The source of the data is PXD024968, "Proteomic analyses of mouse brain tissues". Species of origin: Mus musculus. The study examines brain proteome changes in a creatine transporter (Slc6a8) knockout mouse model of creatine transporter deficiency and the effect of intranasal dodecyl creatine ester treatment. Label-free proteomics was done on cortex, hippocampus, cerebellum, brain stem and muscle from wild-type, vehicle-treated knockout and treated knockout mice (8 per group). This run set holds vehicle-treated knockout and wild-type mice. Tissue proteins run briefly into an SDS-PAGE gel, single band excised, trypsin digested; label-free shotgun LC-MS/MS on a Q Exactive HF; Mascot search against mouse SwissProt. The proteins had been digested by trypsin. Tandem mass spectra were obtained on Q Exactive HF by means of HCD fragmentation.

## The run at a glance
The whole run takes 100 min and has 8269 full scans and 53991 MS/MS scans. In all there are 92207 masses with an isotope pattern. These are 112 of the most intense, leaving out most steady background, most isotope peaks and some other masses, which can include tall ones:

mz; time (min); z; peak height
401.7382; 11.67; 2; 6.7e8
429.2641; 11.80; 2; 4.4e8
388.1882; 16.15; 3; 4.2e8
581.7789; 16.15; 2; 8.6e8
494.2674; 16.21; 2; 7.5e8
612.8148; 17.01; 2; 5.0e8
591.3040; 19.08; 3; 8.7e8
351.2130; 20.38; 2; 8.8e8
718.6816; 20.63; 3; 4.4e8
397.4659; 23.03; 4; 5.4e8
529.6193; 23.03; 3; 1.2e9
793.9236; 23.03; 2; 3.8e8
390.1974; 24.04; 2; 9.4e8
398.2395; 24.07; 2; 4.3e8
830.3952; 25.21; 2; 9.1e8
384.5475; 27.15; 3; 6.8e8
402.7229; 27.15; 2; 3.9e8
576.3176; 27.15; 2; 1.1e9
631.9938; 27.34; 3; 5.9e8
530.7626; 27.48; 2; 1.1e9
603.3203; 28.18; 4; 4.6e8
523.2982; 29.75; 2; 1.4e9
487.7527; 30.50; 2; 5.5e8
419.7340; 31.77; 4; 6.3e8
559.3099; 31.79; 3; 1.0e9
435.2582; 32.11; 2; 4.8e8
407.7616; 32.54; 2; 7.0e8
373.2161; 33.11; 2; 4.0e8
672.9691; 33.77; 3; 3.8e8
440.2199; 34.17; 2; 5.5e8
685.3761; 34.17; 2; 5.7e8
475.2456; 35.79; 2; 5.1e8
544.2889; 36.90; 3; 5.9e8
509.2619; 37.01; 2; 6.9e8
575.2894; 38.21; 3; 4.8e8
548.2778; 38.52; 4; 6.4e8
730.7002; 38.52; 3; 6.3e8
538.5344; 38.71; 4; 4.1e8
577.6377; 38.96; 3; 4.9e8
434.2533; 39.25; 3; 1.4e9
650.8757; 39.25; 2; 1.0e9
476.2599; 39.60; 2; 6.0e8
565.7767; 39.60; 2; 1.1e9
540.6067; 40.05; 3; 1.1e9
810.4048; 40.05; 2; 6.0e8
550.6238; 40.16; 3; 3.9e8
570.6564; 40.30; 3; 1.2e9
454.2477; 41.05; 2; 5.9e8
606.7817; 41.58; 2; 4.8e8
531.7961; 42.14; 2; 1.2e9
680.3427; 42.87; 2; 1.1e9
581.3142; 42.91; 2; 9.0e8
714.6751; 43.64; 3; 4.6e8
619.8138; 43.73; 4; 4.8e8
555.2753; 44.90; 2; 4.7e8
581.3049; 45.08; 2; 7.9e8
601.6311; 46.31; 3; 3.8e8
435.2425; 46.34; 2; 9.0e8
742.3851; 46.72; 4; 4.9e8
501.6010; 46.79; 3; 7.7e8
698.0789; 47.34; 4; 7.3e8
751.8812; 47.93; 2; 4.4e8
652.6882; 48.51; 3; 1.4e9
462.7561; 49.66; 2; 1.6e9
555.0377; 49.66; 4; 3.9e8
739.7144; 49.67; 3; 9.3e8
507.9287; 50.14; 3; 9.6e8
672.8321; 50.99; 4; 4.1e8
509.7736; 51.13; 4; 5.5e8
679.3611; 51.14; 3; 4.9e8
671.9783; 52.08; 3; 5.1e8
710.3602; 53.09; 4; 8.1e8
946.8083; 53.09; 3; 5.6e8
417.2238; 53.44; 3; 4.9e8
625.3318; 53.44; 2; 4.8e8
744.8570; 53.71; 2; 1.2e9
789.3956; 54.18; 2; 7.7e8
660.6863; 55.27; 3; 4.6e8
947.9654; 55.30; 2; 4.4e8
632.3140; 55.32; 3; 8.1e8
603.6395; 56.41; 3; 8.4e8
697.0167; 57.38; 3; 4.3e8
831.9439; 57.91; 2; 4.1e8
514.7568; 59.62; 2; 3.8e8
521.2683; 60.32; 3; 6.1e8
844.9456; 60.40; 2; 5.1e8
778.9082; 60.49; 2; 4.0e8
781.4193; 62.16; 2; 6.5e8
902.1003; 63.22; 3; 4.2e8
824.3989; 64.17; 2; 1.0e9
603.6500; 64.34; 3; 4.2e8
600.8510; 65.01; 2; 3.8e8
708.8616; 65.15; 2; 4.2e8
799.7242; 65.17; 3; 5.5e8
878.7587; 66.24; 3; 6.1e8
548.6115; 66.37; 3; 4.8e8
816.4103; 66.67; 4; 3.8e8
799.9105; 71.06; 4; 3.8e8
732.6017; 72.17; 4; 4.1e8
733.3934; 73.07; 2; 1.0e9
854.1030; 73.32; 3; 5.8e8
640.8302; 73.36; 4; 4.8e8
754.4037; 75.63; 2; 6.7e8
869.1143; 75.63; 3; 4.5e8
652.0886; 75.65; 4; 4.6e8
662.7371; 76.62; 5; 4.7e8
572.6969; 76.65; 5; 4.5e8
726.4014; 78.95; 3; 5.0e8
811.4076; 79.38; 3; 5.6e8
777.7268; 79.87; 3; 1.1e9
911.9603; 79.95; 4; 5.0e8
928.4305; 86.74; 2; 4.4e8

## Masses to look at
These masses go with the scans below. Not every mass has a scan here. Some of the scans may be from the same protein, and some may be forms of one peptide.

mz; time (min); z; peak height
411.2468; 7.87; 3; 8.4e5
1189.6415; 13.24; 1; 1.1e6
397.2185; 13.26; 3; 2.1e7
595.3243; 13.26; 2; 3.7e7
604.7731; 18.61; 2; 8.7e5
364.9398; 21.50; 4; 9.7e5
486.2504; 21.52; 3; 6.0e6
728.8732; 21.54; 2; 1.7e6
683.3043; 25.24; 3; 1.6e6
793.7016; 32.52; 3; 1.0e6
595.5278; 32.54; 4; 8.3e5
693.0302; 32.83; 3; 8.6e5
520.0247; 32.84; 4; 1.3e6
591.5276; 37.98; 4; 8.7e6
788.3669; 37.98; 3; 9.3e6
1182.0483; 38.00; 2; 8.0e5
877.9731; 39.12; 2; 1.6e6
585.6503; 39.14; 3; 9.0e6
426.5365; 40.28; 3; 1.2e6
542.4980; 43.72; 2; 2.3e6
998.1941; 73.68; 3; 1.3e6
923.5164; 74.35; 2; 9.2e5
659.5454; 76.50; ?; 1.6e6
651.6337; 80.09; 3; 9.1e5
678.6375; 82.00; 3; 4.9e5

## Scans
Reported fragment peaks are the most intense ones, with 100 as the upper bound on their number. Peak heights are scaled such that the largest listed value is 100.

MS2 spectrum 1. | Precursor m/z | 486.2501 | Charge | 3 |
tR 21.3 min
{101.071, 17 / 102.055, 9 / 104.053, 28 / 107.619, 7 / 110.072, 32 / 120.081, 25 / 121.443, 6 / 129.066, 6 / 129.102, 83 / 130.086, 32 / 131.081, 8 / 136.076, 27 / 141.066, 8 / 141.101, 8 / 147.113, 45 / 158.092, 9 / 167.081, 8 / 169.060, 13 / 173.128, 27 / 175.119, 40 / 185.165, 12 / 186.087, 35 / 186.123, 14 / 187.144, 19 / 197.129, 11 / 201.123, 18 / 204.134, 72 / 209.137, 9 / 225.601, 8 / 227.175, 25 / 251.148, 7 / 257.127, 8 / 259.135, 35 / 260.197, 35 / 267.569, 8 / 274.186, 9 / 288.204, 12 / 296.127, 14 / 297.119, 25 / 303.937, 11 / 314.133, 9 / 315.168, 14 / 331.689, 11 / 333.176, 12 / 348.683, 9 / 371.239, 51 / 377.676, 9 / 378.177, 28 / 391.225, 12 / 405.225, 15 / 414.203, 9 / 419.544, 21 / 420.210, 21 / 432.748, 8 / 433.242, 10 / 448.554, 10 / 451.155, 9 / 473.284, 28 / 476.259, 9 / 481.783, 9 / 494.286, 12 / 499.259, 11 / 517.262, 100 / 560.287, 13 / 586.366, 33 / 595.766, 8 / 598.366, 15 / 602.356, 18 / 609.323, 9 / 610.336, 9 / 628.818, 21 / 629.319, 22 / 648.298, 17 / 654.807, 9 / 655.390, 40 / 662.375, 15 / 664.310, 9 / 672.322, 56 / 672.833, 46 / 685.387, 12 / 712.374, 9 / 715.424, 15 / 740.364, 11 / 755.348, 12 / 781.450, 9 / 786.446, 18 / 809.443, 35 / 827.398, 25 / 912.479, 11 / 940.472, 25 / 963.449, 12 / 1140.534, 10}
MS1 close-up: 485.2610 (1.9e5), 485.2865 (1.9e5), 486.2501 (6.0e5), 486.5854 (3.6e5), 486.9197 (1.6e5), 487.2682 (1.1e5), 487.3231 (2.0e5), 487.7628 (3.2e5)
Matched peaks:
147.113,y1 +K
204.134,y2 +G
333.176,y3 +E
420.210,y4 +S
517.262,y5 +P
259.135,y5^2
648.298,y6 +M
963.449,y9 +PAF
560.287,y10^2 +R
628.818,y11^2 +H
419.544,y11^3
672.322,y12^2 +S
448.554,y12^3
201.123,b2 +LS
494.286,b4 +HR
662.375,b6 +PA
331.689,b6^2
809.443,b7 +F
405.225,b7^2
940.472,b8 +M
129.102,y1-H2O
130.086,y1-NH3
186.123,y2-H2O
315.168,y3-H2O
499.259,y5-H2O
173.128,a2
781.450,a7
296.127,int PSE-H2O
314.133,int PSE
102.055,immonium E
104.053,immonium M
110.072,immonium H
120.081,immonium F
629.319,y11^2+i
Suggested sequence: LSHRPAFMPSEGK [99%]

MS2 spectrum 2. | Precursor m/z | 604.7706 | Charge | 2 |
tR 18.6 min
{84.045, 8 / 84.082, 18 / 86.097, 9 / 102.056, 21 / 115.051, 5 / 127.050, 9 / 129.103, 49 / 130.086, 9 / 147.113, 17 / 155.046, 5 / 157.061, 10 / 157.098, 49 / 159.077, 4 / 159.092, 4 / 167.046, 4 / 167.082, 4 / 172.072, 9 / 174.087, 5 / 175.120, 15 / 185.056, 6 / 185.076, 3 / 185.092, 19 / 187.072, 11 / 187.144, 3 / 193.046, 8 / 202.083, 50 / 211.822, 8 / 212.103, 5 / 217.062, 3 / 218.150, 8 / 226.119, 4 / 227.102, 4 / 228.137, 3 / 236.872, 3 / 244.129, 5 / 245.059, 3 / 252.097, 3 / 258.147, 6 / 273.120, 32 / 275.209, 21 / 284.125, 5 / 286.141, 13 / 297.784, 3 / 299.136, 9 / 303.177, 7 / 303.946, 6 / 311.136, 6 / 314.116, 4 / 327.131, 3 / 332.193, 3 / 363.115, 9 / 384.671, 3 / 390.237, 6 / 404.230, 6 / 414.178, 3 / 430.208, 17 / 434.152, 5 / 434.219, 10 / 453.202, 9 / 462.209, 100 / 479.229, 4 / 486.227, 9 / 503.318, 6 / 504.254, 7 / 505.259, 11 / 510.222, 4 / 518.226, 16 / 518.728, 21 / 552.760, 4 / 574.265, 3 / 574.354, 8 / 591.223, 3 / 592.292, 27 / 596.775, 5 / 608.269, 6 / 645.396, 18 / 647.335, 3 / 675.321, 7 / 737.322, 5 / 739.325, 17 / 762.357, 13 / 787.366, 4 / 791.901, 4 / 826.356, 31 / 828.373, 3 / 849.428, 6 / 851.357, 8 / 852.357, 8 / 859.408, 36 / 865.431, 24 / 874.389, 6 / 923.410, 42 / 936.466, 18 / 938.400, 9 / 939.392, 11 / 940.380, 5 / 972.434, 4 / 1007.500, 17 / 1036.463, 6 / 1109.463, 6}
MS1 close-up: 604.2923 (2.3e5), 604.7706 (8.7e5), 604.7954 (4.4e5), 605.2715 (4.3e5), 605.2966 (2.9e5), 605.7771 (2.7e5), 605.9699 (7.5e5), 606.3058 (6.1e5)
Matched peaks:
175.120,y1 +R
303.177,y2 +Q
434.219,y3 +M
505.259,y4 +A
592.292,y5 +S
739.325,y6 +M(+15.99)
826.356,y7 +S
923.410,y8 +P
462.209,y8^2
157.098,b2 +VG
286.141,b3 +E
762.357,y7-CH4SO
859.408,y8-CH4SO
430.208,y8-CH4SO^2
453.202,y8-H2O^2
129.103,a2
258.147,a3
284.125,int GEP
84.045,immonium E-H2O
102.056,immonium E
Suggested sequence: VGEPSM(+15.99)SAMQR [90%]

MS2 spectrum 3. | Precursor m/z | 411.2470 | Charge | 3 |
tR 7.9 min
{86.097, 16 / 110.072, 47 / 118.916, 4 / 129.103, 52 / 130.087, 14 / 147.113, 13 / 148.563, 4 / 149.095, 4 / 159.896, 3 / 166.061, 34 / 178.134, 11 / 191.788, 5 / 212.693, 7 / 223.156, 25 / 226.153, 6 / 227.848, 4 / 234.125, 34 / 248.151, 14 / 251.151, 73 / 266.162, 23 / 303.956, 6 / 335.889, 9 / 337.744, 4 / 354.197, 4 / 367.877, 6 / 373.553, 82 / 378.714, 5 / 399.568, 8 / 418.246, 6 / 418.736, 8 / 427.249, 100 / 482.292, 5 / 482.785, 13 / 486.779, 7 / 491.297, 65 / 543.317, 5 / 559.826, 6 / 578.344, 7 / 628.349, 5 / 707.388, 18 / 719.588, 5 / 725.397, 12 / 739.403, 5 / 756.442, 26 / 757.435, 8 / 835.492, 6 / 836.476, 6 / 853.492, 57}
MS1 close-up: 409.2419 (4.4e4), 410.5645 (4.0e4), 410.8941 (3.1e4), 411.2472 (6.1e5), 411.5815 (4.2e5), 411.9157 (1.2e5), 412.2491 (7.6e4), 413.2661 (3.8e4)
Matched peaks:
147.113,y1 +K
756.442,y6
853.492,y7 +P
427.249,y7^2
491.297,y8^2 +K
559.826,y9^2 +H
373.553,y9^3
251.151,b2 +LH
543.317,b9^2
129.103,y1-H2O
130.087,y1-NH3
418.246,y7-H2O^2
418.736,y7-NH3^2
482.292,y8-H2O^2
482.785,y8-NH3^2
223.156,a2
266.162,int HK
578.344,int PPRVQ
707.388,int PPRVQE
86.097,immonium L/I
110.072,immonium H
Suggested sequence: LHKPPRVQEK [99%]

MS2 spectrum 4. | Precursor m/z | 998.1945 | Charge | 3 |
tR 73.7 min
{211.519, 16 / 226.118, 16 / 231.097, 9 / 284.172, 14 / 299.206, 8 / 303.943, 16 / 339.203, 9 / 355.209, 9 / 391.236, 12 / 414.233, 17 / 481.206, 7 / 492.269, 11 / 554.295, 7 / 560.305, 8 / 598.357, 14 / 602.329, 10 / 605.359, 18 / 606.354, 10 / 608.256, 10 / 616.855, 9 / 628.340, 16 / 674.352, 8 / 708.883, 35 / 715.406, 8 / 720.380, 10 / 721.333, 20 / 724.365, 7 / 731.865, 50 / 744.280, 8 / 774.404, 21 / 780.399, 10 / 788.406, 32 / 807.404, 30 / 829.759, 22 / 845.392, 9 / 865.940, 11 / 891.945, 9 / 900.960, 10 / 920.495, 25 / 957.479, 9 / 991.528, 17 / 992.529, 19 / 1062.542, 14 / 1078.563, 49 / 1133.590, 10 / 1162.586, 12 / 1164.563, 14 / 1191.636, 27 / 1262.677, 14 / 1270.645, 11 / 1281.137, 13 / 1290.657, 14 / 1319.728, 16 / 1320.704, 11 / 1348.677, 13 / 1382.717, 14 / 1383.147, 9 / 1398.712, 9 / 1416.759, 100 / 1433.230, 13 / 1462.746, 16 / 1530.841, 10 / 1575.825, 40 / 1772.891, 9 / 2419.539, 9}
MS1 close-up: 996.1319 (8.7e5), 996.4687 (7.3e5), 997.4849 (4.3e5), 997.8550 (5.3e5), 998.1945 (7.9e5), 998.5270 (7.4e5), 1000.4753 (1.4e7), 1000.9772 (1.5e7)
Matched peaks:
284.172,y2 +HK
355.209,y3 +A
492.269,y4 +H
605.359,y5 +L
720.380,y6 +D
807.404,y7 +S
920.495,y8 +L
991.528,y9 +A
1078.563,y10 +S
1191.636,y11 +L
1262.677,y12 +A
1319.728,y13 +G
1416.759,y14 +P
708.883,y14^2
1382.717,y28^2
299.206,b3 +KVA
414.233,b4 +D
598.357,b6 +AL
560.305,b12^2
674.352,b14^2 +LD
1462.746,b15 +D
731.865,b15^2
1575.825,b16 +L
788.406,b16^2
900.960,b19^2 +PGA
1281.137,y26-NH3^2
891.945,b19-H2O^2
992.529,b21-NH3^2
226.118,int PGA
339.203,int LPGA
481.206,int HLDD
Suggested sequence: KVADALANAAGHLDDLPGALSALSDLHAHK isolated at M+1 [90%]

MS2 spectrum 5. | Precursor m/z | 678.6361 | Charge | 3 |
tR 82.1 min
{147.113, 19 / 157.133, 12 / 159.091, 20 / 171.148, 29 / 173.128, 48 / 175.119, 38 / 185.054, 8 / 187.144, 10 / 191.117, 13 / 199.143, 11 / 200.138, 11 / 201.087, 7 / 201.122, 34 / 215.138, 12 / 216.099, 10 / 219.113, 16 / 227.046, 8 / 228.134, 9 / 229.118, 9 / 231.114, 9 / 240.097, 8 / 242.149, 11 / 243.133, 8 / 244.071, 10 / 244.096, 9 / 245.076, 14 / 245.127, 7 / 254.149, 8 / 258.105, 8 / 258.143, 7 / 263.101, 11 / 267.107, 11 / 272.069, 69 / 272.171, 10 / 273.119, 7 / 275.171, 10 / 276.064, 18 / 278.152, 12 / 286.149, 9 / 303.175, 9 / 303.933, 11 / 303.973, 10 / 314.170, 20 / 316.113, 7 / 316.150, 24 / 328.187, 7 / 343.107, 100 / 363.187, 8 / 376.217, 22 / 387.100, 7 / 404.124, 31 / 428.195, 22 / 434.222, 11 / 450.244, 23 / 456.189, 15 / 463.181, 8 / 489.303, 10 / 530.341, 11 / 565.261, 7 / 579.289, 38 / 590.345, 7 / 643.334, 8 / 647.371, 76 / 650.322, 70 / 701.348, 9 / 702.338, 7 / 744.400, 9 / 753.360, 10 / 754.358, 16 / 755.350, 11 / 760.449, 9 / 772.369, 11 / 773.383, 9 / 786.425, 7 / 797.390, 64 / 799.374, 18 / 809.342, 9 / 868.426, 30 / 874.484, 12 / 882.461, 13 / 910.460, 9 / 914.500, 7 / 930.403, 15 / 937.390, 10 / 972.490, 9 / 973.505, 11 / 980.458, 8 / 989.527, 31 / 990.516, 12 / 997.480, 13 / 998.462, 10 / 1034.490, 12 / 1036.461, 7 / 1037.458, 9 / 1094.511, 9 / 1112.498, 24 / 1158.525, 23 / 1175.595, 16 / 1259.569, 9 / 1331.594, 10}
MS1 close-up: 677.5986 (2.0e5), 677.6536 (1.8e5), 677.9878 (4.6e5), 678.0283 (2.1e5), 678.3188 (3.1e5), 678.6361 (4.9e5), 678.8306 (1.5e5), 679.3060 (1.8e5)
Matched peaks:
147.113,y1 +K
275.171,y2 +Q
376.217,y3 +T
489.303,y4 +L
590.345,y5 +T
647.371,y6 +G
760.449,y7 +L
989.527,y9 +DN
1175.595,y10 +W
272.069,b2 +C(+39.99)Q
343.107,b3 +A
456.189,b4 +I
258.143,y2-NH3
972.490,y9-NH3
643.334,y11-H2O^2
244.071,a2
428.195,a4
404.124,int C(+57.02)DQ
159.091,immonium W
Suggested sequence: C(+39.99)QAIC(+57.02)DQWDNLGTLTQK [75%]

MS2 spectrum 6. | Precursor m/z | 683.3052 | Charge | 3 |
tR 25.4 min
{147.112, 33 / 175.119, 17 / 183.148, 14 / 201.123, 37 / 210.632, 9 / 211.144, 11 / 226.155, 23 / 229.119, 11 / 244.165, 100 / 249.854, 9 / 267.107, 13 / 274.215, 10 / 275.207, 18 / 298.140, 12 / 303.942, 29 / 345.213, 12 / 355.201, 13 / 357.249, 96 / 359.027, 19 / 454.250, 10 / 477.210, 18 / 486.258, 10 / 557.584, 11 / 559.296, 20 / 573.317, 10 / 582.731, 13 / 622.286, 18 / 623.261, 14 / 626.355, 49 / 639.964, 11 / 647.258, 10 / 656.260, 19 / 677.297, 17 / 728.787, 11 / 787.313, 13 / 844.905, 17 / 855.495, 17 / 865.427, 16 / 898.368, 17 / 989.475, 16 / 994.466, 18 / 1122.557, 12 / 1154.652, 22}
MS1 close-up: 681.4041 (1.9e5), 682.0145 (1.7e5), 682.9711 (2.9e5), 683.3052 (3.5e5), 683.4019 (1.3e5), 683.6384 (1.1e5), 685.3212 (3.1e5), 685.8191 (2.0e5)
Matched peaks: none made
Suggested sequence: no reliable match

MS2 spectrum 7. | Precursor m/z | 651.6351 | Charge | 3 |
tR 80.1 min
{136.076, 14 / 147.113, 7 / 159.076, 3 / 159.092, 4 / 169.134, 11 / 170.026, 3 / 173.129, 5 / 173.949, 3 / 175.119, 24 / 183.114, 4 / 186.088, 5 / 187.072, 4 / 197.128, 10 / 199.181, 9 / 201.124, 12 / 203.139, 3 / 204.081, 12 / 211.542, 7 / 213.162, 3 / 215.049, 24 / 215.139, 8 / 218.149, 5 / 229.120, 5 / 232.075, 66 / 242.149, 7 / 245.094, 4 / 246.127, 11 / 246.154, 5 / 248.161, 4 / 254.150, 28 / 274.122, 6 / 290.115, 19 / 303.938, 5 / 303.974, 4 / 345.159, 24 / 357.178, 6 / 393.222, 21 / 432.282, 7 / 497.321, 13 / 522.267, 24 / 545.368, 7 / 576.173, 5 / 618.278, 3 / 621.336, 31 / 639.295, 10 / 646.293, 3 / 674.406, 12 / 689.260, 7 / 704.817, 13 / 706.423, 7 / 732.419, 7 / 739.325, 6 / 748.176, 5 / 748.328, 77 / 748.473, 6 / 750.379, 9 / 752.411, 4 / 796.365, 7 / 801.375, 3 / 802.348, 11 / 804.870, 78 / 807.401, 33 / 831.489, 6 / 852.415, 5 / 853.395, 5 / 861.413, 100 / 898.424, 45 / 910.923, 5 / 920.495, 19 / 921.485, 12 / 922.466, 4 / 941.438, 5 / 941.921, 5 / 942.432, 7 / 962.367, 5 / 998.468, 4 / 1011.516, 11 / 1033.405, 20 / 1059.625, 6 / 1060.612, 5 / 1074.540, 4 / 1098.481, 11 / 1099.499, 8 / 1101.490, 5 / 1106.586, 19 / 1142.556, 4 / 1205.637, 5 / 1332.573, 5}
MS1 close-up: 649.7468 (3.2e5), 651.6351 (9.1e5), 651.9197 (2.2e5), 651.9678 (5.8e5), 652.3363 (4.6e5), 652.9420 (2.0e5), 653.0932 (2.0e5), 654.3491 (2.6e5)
Matched peaks:
175.119,y1 +R
246.154,y2 +A
393.222,y3 +F
522.267,y4 +E
621.336,y5 +V
750.379,y6 +E
807.401,y7 +G
639.295,y11^2
704.817,y12^2 +M
748.328,y13^2 +S
804.870,y14^2 +I
861.413,y15^2 +L
232.075,b2 +AC(+57.02)
345.159,b3 +L
1033.405,b9
739.325,y13-H2O^2
796.365,y14-NH3^2
852.415,y15-H2O^2
204.081,a2
159.076,int GE-CO
173.129,int IS-CO
183.114,int IS-H2O
187.072,int GE
201.124,int IS
229.120,int EV
246.127,int C(+57.02)L-CO
274.122,int C(+57.02)L
136.076,immonium Y
Suggested sequence: AC(+57.02)LISMGYDLGEVEFAR and a sodium ion in place of a proton (+21.982 Da), position not fixed by the fragments [90%]

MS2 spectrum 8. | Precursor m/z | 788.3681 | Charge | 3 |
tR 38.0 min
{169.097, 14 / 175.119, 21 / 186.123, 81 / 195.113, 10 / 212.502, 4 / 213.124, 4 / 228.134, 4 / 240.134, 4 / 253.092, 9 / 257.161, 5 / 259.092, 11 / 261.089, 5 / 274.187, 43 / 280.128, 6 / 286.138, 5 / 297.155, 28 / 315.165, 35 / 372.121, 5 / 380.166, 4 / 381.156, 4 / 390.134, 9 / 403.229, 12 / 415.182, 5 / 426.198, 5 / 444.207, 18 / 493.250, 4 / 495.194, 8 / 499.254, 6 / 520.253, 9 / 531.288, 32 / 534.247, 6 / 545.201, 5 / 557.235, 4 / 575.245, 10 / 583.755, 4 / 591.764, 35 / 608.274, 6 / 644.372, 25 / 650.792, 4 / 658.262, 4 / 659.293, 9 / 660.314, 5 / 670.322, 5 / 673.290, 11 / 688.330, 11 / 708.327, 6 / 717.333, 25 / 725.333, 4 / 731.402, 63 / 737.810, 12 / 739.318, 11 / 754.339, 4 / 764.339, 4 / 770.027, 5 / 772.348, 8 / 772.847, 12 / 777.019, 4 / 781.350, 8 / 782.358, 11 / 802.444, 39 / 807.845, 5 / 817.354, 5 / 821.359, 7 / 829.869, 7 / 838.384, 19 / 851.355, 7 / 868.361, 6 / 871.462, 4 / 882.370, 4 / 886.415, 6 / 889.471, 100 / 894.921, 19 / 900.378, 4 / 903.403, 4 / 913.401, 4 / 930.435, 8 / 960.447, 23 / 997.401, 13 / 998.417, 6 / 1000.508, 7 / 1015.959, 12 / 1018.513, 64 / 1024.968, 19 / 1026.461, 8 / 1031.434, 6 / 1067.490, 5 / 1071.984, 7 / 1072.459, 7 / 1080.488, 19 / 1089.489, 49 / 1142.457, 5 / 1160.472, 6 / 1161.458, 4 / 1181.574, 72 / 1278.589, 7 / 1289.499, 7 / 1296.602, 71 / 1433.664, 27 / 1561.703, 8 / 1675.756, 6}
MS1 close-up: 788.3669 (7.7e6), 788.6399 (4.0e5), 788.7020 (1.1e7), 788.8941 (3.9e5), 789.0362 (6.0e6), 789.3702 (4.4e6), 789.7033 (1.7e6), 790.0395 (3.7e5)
Matched peaks:
175.119,y1 +R
274.187,y2 +V
403.229,y3 +E
531.288,y4 +Q
644.372,y5 +L
731.402,y6 +S
802.444,y7 +A
889.471,y8 +S
1018.513,y9 +E
1181.574,y10 +Y
1296.602,y11 +D
1433.664,y12 +H
717.333,y12^2
1675.756,y14 +NQ
838.384,y14^2
894.921,y15^2 +L
960.447,y16^2 +M
1024.968,y17^2 +E
1089.489,y18^2 +E
186.123,b2 +GK
315.165,b3 +E
444.207,b4 +E
575.245,b5 +M
688.330,b6 +L
930.435,b8 +NQ
1067.490,b9 +H
534.247,b9^2
591.764,b10^2 +D
673.290,b11^2 +Y
737.810,b12^2 +E
257.161,y2-NH3
871.462,y8-H2O
1000.508,y9-H2O
1278.589,y11-H2O
708.327,y12-H2O^2
772.847,y13-NH3^2
829.869,y14-NH3^2
886.415,y15-NH3^2
1015.959,y17-H2O^2
1080.488,y18-H2O^2
169.097,b2-NH3
297.155,b3-H2O
426.198,b4-H2O
557.235,b5-H2O
670.322,b6-H2O
913.401,b8-NH3
807.845,b14-H2O^2
851.355,b15-H2O^2
782.358,precursor-H2O^3
228.134,int LN
253.092,int HD
259.092,int EE
261.089,int EM
372.121,int EEM-H2O
380.166,int NQH
390.134,int EEM
493.250,int LNQH
495.194,int NQHD
545.201,int HDYE
Suggested sequence: GKEEMLNQHDYESASLQEVR [99%]

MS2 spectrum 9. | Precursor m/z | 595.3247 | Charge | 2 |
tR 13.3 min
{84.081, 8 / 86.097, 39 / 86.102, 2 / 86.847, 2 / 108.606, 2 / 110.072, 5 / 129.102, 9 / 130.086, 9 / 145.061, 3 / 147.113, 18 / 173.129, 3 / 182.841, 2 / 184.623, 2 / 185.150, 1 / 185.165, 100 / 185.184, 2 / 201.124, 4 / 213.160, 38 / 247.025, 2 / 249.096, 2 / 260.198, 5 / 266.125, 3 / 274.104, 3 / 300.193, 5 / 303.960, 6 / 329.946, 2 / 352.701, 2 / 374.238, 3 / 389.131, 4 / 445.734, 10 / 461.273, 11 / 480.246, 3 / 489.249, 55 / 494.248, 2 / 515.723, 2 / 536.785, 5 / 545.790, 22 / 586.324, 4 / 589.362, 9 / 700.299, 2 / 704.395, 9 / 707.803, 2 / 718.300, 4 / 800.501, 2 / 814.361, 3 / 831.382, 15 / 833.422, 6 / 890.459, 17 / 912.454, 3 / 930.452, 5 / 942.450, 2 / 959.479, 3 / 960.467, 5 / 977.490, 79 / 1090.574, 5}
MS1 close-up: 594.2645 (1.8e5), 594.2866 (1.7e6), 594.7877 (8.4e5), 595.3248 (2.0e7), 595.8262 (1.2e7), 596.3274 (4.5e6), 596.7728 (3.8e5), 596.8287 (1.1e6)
Matched peaks:
147.113,y1 +K
260.198,y2 +I
374.238,y3 +N
461.273,y4 +S
589.362,y5 +K
704.395,y6 +D
352.701,y6^2
890.459,y8 +GE
445.734,y8^2
977.490,y9 +S
489.249,y9^2
1090.574,y10 +L
545.790,y10^2
213.160,b2 +VL
300.193,b3 +S
930.452,b9
129.102,y1-H2O
130.086,y1-NH3
959.479,y9-H2O
960.467,y9-NH3
480.246,y9-H2O^2
536.785,y10-H2O^2
185.165,a2
586.324,precursor-H2O^2
145.061,int SG
173.129,int LS-CO
201.124,int LS
274.104,int SGE
389.131,int SGED
84.081,immonium K-NH3
86.097,immonium L/I
Suggested sequence: VLSGEDKSNIK [99%]

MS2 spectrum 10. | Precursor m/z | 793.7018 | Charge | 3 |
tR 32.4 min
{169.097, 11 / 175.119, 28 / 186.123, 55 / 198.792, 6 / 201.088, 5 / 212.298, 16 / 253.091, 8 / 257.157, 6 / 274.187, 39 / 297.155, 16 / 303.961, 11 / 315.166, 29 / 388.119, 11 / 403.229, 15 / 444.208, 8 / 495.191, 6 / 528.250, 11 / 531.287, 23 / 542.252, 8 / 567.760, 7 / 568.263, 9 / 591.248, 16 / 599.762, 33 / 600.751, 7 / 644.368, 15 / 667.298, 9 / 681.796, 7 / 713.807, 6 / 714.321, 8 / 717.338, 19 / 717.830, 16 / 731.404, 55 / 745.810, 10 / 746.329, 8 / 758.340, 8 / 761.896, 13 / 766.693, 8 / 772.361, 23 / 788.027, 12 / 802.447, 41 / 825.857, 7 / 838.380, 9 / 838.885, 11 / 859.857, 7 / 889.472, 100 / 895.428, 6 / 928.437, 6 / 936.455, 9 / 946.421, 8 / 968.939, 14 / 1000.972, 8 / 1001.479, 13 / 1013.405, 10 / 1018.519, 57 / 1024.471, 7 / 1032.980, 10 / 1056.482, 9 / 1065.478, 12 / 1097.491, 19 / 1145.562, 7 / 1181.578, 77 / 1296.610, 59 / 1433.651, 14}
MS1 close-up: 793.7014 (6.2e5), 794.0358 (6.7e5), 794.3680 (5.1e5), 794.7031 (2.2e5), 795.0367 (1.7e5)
Relative to scan 8, the neutral mass is about 16.00 Da heavier. Shared peaks include that scan's y7, y8, y9, y10, y11, y12, y12^2 and y14^2. Shifted by that mass, divided by the ion's charge: scan 8's b5 to 591.248, b8 to 946.421, b9^2 to 542.252, b10^2 to 599.762, b12^2 to 745.810.
Matched peaks:
175.119,y1 +R
274.187,y2 +V
403.229,y3 +E
531.287,y4 +Q
644.368,y5 +L
731.404,y6 +S
802.447,y7 +A
889.472,y8 +S
1018.519,y9 +E
1181.578,y10 +Y
1296.610,y11 +D
1433.651,y12 +H
717.338,y12^2
838.380,y14^2 +NQ
1032.980,y17^2 +EM(+15.99)L
1097.491,y18^2 +E
186.123,b2 +GK
315.166,b3 +E
444.208,b4 +E
591.248,b5 +M(+15.99)
946.421,b8 +LNQ
542.252,b9^2 +H
599.762,b10^2 +D
745.810,b12^2 +YE
257.157,y2-NH3
1001.479,y9-NH3
772.361,y13-H2O^2
1000.972,y17-CH4SO^2
1024.471,y17-NH3^2
169.097,b2-NH3
297.155,b3-H2O
1065.478,b9-H2O
859.857,b15-NH3^2
788.027,precursor-NH3^3
253.091,int HD
495.191,int NQHD
838.885,y14^2+i
Suggested sequence: GKEEM(+15.99)LNQHDYESASLQEVR [99%]

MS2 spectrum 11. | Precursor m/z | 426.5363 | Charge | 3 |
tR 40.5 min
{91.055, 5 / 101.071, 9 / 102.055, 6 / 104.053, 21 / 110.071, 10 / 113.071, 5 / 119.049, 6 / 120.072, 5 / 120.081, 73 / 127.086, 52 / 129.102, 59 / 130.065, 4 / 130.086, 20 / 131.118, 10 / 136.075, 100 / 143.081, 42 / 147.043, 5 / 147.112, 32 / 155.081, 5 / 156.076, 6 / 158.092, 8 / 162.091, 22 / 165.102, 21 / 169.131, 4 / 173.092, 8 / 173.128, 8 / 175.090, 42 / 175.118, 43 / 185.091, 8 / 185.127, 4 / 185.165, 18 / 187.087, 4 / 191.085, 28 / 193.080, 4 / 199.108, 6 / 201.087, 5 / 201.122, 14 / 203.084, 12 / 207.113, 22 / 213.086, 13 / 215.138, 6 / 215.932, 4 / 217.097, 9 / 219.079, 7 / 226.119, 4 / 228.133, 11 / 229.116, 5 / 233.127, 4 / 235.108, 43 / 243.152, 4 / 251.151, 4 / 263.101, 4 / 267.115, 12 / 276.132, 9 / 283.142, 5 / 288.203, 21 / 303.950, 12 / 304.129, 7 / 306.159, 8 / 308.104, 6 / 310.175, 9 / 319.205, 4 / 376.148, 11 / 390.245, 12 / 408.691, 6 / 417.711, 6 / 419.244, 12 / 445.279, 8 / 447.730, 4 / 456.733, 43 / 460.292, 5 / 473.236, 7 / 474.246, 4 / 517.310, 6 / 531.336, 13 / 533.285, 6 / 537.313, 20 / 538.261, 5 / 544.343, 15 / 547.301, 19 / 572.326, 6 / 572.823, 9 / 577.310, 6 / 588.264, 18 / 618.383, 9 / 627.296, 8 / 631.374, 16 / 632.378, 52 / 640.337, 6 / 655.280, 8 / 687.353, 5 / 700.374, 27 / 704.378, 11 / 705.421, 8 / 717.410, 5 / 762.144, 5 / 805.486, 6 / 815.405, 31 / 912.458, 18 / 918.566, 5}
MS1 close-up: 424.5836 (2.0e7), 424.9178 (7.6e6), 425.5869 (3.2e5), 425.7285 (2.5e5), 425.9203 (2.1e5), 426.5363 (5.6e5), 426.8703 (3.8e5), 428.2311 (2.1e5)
Matched peaks:
175.118,y1 +R
390.245,y3 +SK
537.313,y4 +F
700.374,y5 +Y
815.405,y6 +D
912.458,y7 +P
456.733,y7^2
538.261,y8^2 +Y
203.084,b2 +AM
158.092,y1-NH3
447.730,y7-H2O^2
175.090,a2
376.148,int YPD
104.053,immonium M
120.081,immonium F
136.075,immonium Y
Suggested sequence: AMYPDYFSKR [99%]

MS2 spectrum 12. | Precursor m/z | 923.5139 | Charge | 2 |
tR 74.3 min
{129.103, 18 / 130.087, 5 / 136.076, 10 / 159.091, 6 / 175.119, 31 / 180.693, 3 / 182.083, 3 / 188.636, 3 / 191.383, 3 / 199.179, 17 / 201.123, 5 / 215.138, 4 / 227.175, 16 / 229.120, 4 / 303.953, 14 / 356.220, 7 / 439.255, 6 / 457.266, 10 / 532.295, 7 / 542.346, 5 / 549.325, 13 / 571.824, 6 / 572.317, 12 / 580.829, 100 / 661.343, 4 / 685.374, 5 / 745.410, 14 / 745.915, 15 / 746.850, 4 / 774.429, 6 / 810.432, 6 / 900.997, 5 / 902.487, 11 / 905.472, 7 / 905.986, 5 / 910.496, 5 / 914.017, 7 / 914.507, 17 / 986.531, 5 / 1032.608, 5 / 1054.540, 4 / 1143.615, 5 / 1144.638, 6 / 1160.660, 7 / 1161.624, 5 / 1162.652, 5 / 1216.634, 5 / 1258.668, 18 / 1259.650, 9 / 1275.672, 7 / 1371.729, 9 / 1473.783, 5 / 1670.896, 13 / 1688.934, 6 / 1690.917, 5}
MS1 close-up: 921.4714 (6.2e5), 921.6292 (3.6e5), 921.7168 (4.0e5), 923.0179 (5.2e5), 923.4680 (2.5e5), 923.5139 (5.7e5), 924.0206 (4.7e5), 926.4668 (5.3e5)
Matched peaks:
175.119,y1 +R
549.325,y4 +FAR
1032.608,y8
1160.660,y9 +Q
580.829,y9^2
1275.672,y10 +D
745.410,y12^2 +TI
227.175,b2 +LL
356.220,b3 +E
457.266,b4 +T
685.374,b6 +ID
1670.896,b14
532.295,y4-NH3
661.343,y5-NH3
774.429,y6-NH3
902.487,y7-NH3
1143.615,y9-NH3
571.824,y9-H2O^2
572.317,y9-NH3^2
1258.668,y10-NH3
1371.729,y11-NH3
439.255,b4-H2O
199.179,a2
914.017,precursor-H2O^2
914.507,precursor-NH3^2
201.123,int ID-CO
215.138,int TI
229.120,int ID
745.915,y12^2+i
Suggested sequence: LLETIDQLQLEFARR isolated at M+1 [99%]

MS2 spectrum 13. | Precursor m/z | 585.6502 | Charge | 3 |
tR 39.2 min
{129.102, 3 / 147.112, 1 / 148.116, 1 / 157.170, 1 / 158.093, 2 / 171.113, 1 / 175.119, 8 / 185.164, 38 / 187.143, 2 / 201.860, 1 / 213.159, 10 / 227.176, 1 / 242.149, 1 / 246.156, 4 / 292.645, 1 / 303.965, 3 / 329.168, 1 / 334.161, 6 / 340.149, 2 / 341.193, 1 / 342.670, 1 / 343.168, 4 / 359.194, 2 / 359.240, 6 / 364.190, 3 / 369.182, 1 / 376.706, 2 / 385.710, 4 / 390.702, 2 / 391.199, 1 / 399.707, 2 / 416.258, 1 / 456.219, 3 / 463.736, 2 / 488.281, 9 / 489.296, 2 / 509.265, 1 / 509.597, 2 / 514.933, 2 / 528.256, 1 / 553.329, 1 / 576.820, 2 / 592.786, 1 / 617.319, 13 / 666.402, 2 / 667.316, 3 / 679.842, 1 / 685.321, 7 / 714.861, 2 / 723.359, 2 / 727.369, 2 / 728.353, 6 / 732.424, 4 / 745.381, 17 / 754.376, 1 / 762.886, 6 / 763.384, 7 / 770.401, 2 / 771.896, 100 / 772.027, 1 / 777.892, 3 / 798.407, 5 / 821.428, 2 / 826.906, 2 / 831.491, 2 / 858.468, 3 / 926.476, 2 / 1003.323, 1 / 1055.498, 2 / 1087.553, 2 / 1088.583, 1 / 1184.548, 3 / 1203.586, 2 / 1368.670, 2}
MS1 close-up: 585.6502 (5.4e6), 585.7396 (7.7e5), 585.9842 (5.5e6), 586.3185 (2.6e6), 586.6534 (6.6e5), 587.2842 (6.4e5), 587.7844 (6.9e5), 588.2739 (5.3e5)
Matched peaks:
175.119,y1 +R
246.156,y2 +A
359.240,y3 +L
488.281,y4 +E
617.319,y5 +E
745.381,y6 +Q
858.468,y7 +L
1087.553,y9 +QT
679.842,y11^2 +RD
723.359,y12^2 +S
771.896,y13^2 +P
514.933,y13^3
821.428,y14^2 +V
213.159,b2 +LV
158.093,y1-NH3
727.369,y6-H2O
728.353,y6-NH3
364.190,y6-H2O^2
714.861,y12-NH3^2
762.886,y13-H2O^2
763.384,y13-NH3^2
185.164,a2
242.149,int LQ
341.193,int PSR
456.219,int PSRD
685.321,int PSRDQT
Suggested sequence: LVPSRDQTLQEELAR [99%]

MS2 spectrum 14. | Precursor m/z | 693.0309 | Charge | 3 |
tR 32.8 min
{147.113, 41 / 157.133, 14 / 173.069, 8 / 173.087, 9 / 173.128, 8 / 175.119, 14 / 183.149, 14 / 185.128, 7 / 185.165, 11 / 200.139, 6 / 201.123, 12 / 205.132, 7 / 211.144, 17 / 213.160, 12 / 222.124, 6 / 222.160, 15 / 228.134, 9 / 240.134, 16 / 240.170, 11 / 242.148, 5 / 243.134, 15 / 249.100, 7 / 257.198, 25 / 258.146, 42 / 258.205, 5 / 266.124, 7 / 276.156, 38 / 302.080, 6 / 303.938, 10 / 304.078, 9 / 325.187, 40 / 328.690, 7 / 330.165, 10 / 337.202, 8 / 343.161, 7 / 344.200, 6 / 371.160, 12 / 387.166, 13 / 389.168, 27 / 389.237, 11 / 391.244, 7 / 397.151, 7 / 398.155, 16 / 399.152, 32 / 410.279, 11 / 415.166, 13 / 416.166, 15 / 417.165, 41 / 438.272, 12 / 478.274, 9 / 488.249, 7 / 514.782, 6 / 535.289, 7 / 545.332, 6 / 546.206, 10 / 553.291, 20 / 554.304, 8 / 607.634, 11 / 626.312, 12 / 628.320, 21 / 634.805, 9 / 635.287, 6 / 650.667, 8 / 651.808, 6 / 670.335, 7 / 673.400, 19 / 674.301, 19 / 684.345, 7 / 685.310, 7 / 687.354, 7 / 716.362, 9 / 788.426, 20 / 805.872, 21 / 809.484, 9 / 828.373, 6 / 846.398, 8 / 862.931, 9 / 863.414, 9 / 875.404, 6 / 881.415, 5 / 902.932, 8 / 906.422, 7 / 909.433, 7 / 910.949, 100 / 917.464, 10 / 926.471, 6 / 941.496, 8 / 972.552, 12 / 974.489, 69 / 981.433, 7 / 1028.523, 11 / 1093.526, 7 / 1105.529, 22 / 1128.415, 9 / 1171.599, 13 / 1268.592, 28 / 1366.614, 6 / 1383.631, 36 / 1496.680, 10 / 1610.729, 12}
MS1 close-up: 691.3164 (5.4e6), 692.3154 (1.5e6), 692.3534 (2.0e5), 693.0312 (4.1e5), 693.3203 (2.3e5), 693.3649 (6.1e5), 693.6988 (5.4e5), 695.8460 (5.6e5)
Matched peaks:
147.113,y1 +K
276.156,y2 +E
545.332,y4 +LR
673.400,y5 +Q
337.202,y5^2
788.426,y6 +D
917.464,y7 +E
974.489,y8 +G
1105.529,y9 +M
1268.592,y10 +Y
634.805,y10^2
1383.631,y11 +D
1496.680,y12 +I
1610.729,y13 +N
805.872,y13^2
910.949,y15^2 +PL
607.634,y15^3
257.198,b2 +KK
809.484,b7
972.552,b8 +Y
258.146,y2-H2O
328.690,y5-NH3^2
1366.614,y11-NH3
240.170,b2-NH3
478.274,b8-NH3^2
687.354,precursor-NH3^3
183.149,int PL-CO
200.139,int LN-CO
211.144,int PL
228.134,int LN
242.148,int QL
325.187,int PLN
343.161,int NID
438.272,int PLNI
716.362,int PLNIDY
Suggested sequence: KKPLNIDYMGEDQLREK [99%]

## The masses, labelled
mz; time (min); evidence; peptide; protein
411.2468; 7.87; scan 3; LHKPPRVQEK; Actn3
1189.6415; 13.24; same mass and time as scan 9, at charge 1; VLSGEDKSNIK; Hba (or a close relative)
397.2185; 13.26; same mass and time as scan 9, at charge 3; VLSGEDKSNIK; Hba (or a close relative)
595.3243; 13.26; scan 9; VLSGEDKSNIK; Hba (or a close relative)
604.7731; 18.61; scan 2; VGEPSM(+15.99)SAMQR; Actn3
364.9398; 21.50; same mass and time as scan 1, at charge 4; LSHRPAFMPSEGK; Actn3
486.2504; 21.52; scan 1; LSHRPAFMPSEGK; Actn3
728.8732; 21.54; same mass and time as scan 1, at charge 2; LSHRPAFMPSEGK; Actn3
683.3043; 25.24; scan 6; not assigned; -
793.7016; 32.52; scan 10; GKEEM(+15.99)LNQHDYESASLQEVR; Actn3
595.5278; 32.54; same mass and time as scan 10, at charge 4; GKEEM(+15.99)LNQHDYESASLQEVR; Actn3
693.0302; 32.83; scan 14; KKPLNIDYMGEDQLREK; Tnnt1
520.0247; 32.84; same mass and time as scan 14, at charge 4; KKPLNIDYMGEDQLREK; Tnnt1
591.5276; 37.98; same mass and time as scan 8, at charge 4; GKEEMLNQHDYESASLQEVR; Actn3
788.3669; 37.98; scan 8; GKEEMLNQHDYESASLQEVR; Actn3
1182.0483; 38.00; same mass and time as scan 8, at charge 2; GKEEMLNQHDYESASLQEVR; Actn3
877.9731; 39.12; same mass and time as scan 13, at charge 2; LVPSRDQTLQEELAR; Actn3
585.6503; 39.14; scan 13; LVPSRDQTLQEELAR; Actn3
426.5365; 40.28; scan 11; AMYPDYFSKR; Ndufb9
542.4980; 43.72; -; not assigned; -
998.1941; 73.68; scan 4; KVADALANAAGHLDDLPGALSALSDLHAHK isolated at M+1; -
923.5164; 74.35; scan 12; LLETIDQLQLEFARR isolated at M+1; Actn3
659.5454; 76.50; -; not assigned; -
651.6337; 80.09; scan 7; AC(+57.02)LISMGYDLGEVEFAR with a sodium ion in place of a proton (+21.982 Da); the site is not settled; Actn3
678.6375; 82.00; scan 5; C(+39.99)QAIC(+57.02)DQWDNLGTLTQK (uncertain); Actn3, if the peptide is right

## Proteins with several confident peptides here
- Scans 1, 2, 3, 7, 8, 10, 12 and 13: 7 peptides of Alpha-actinin-3 (Actn3, O88990). These scans cover residues 314-324, 335-344, 360-372, 425-444, 516-530, 623-637 and 786-802 of its 900 residues. Scan 5 may belong here too.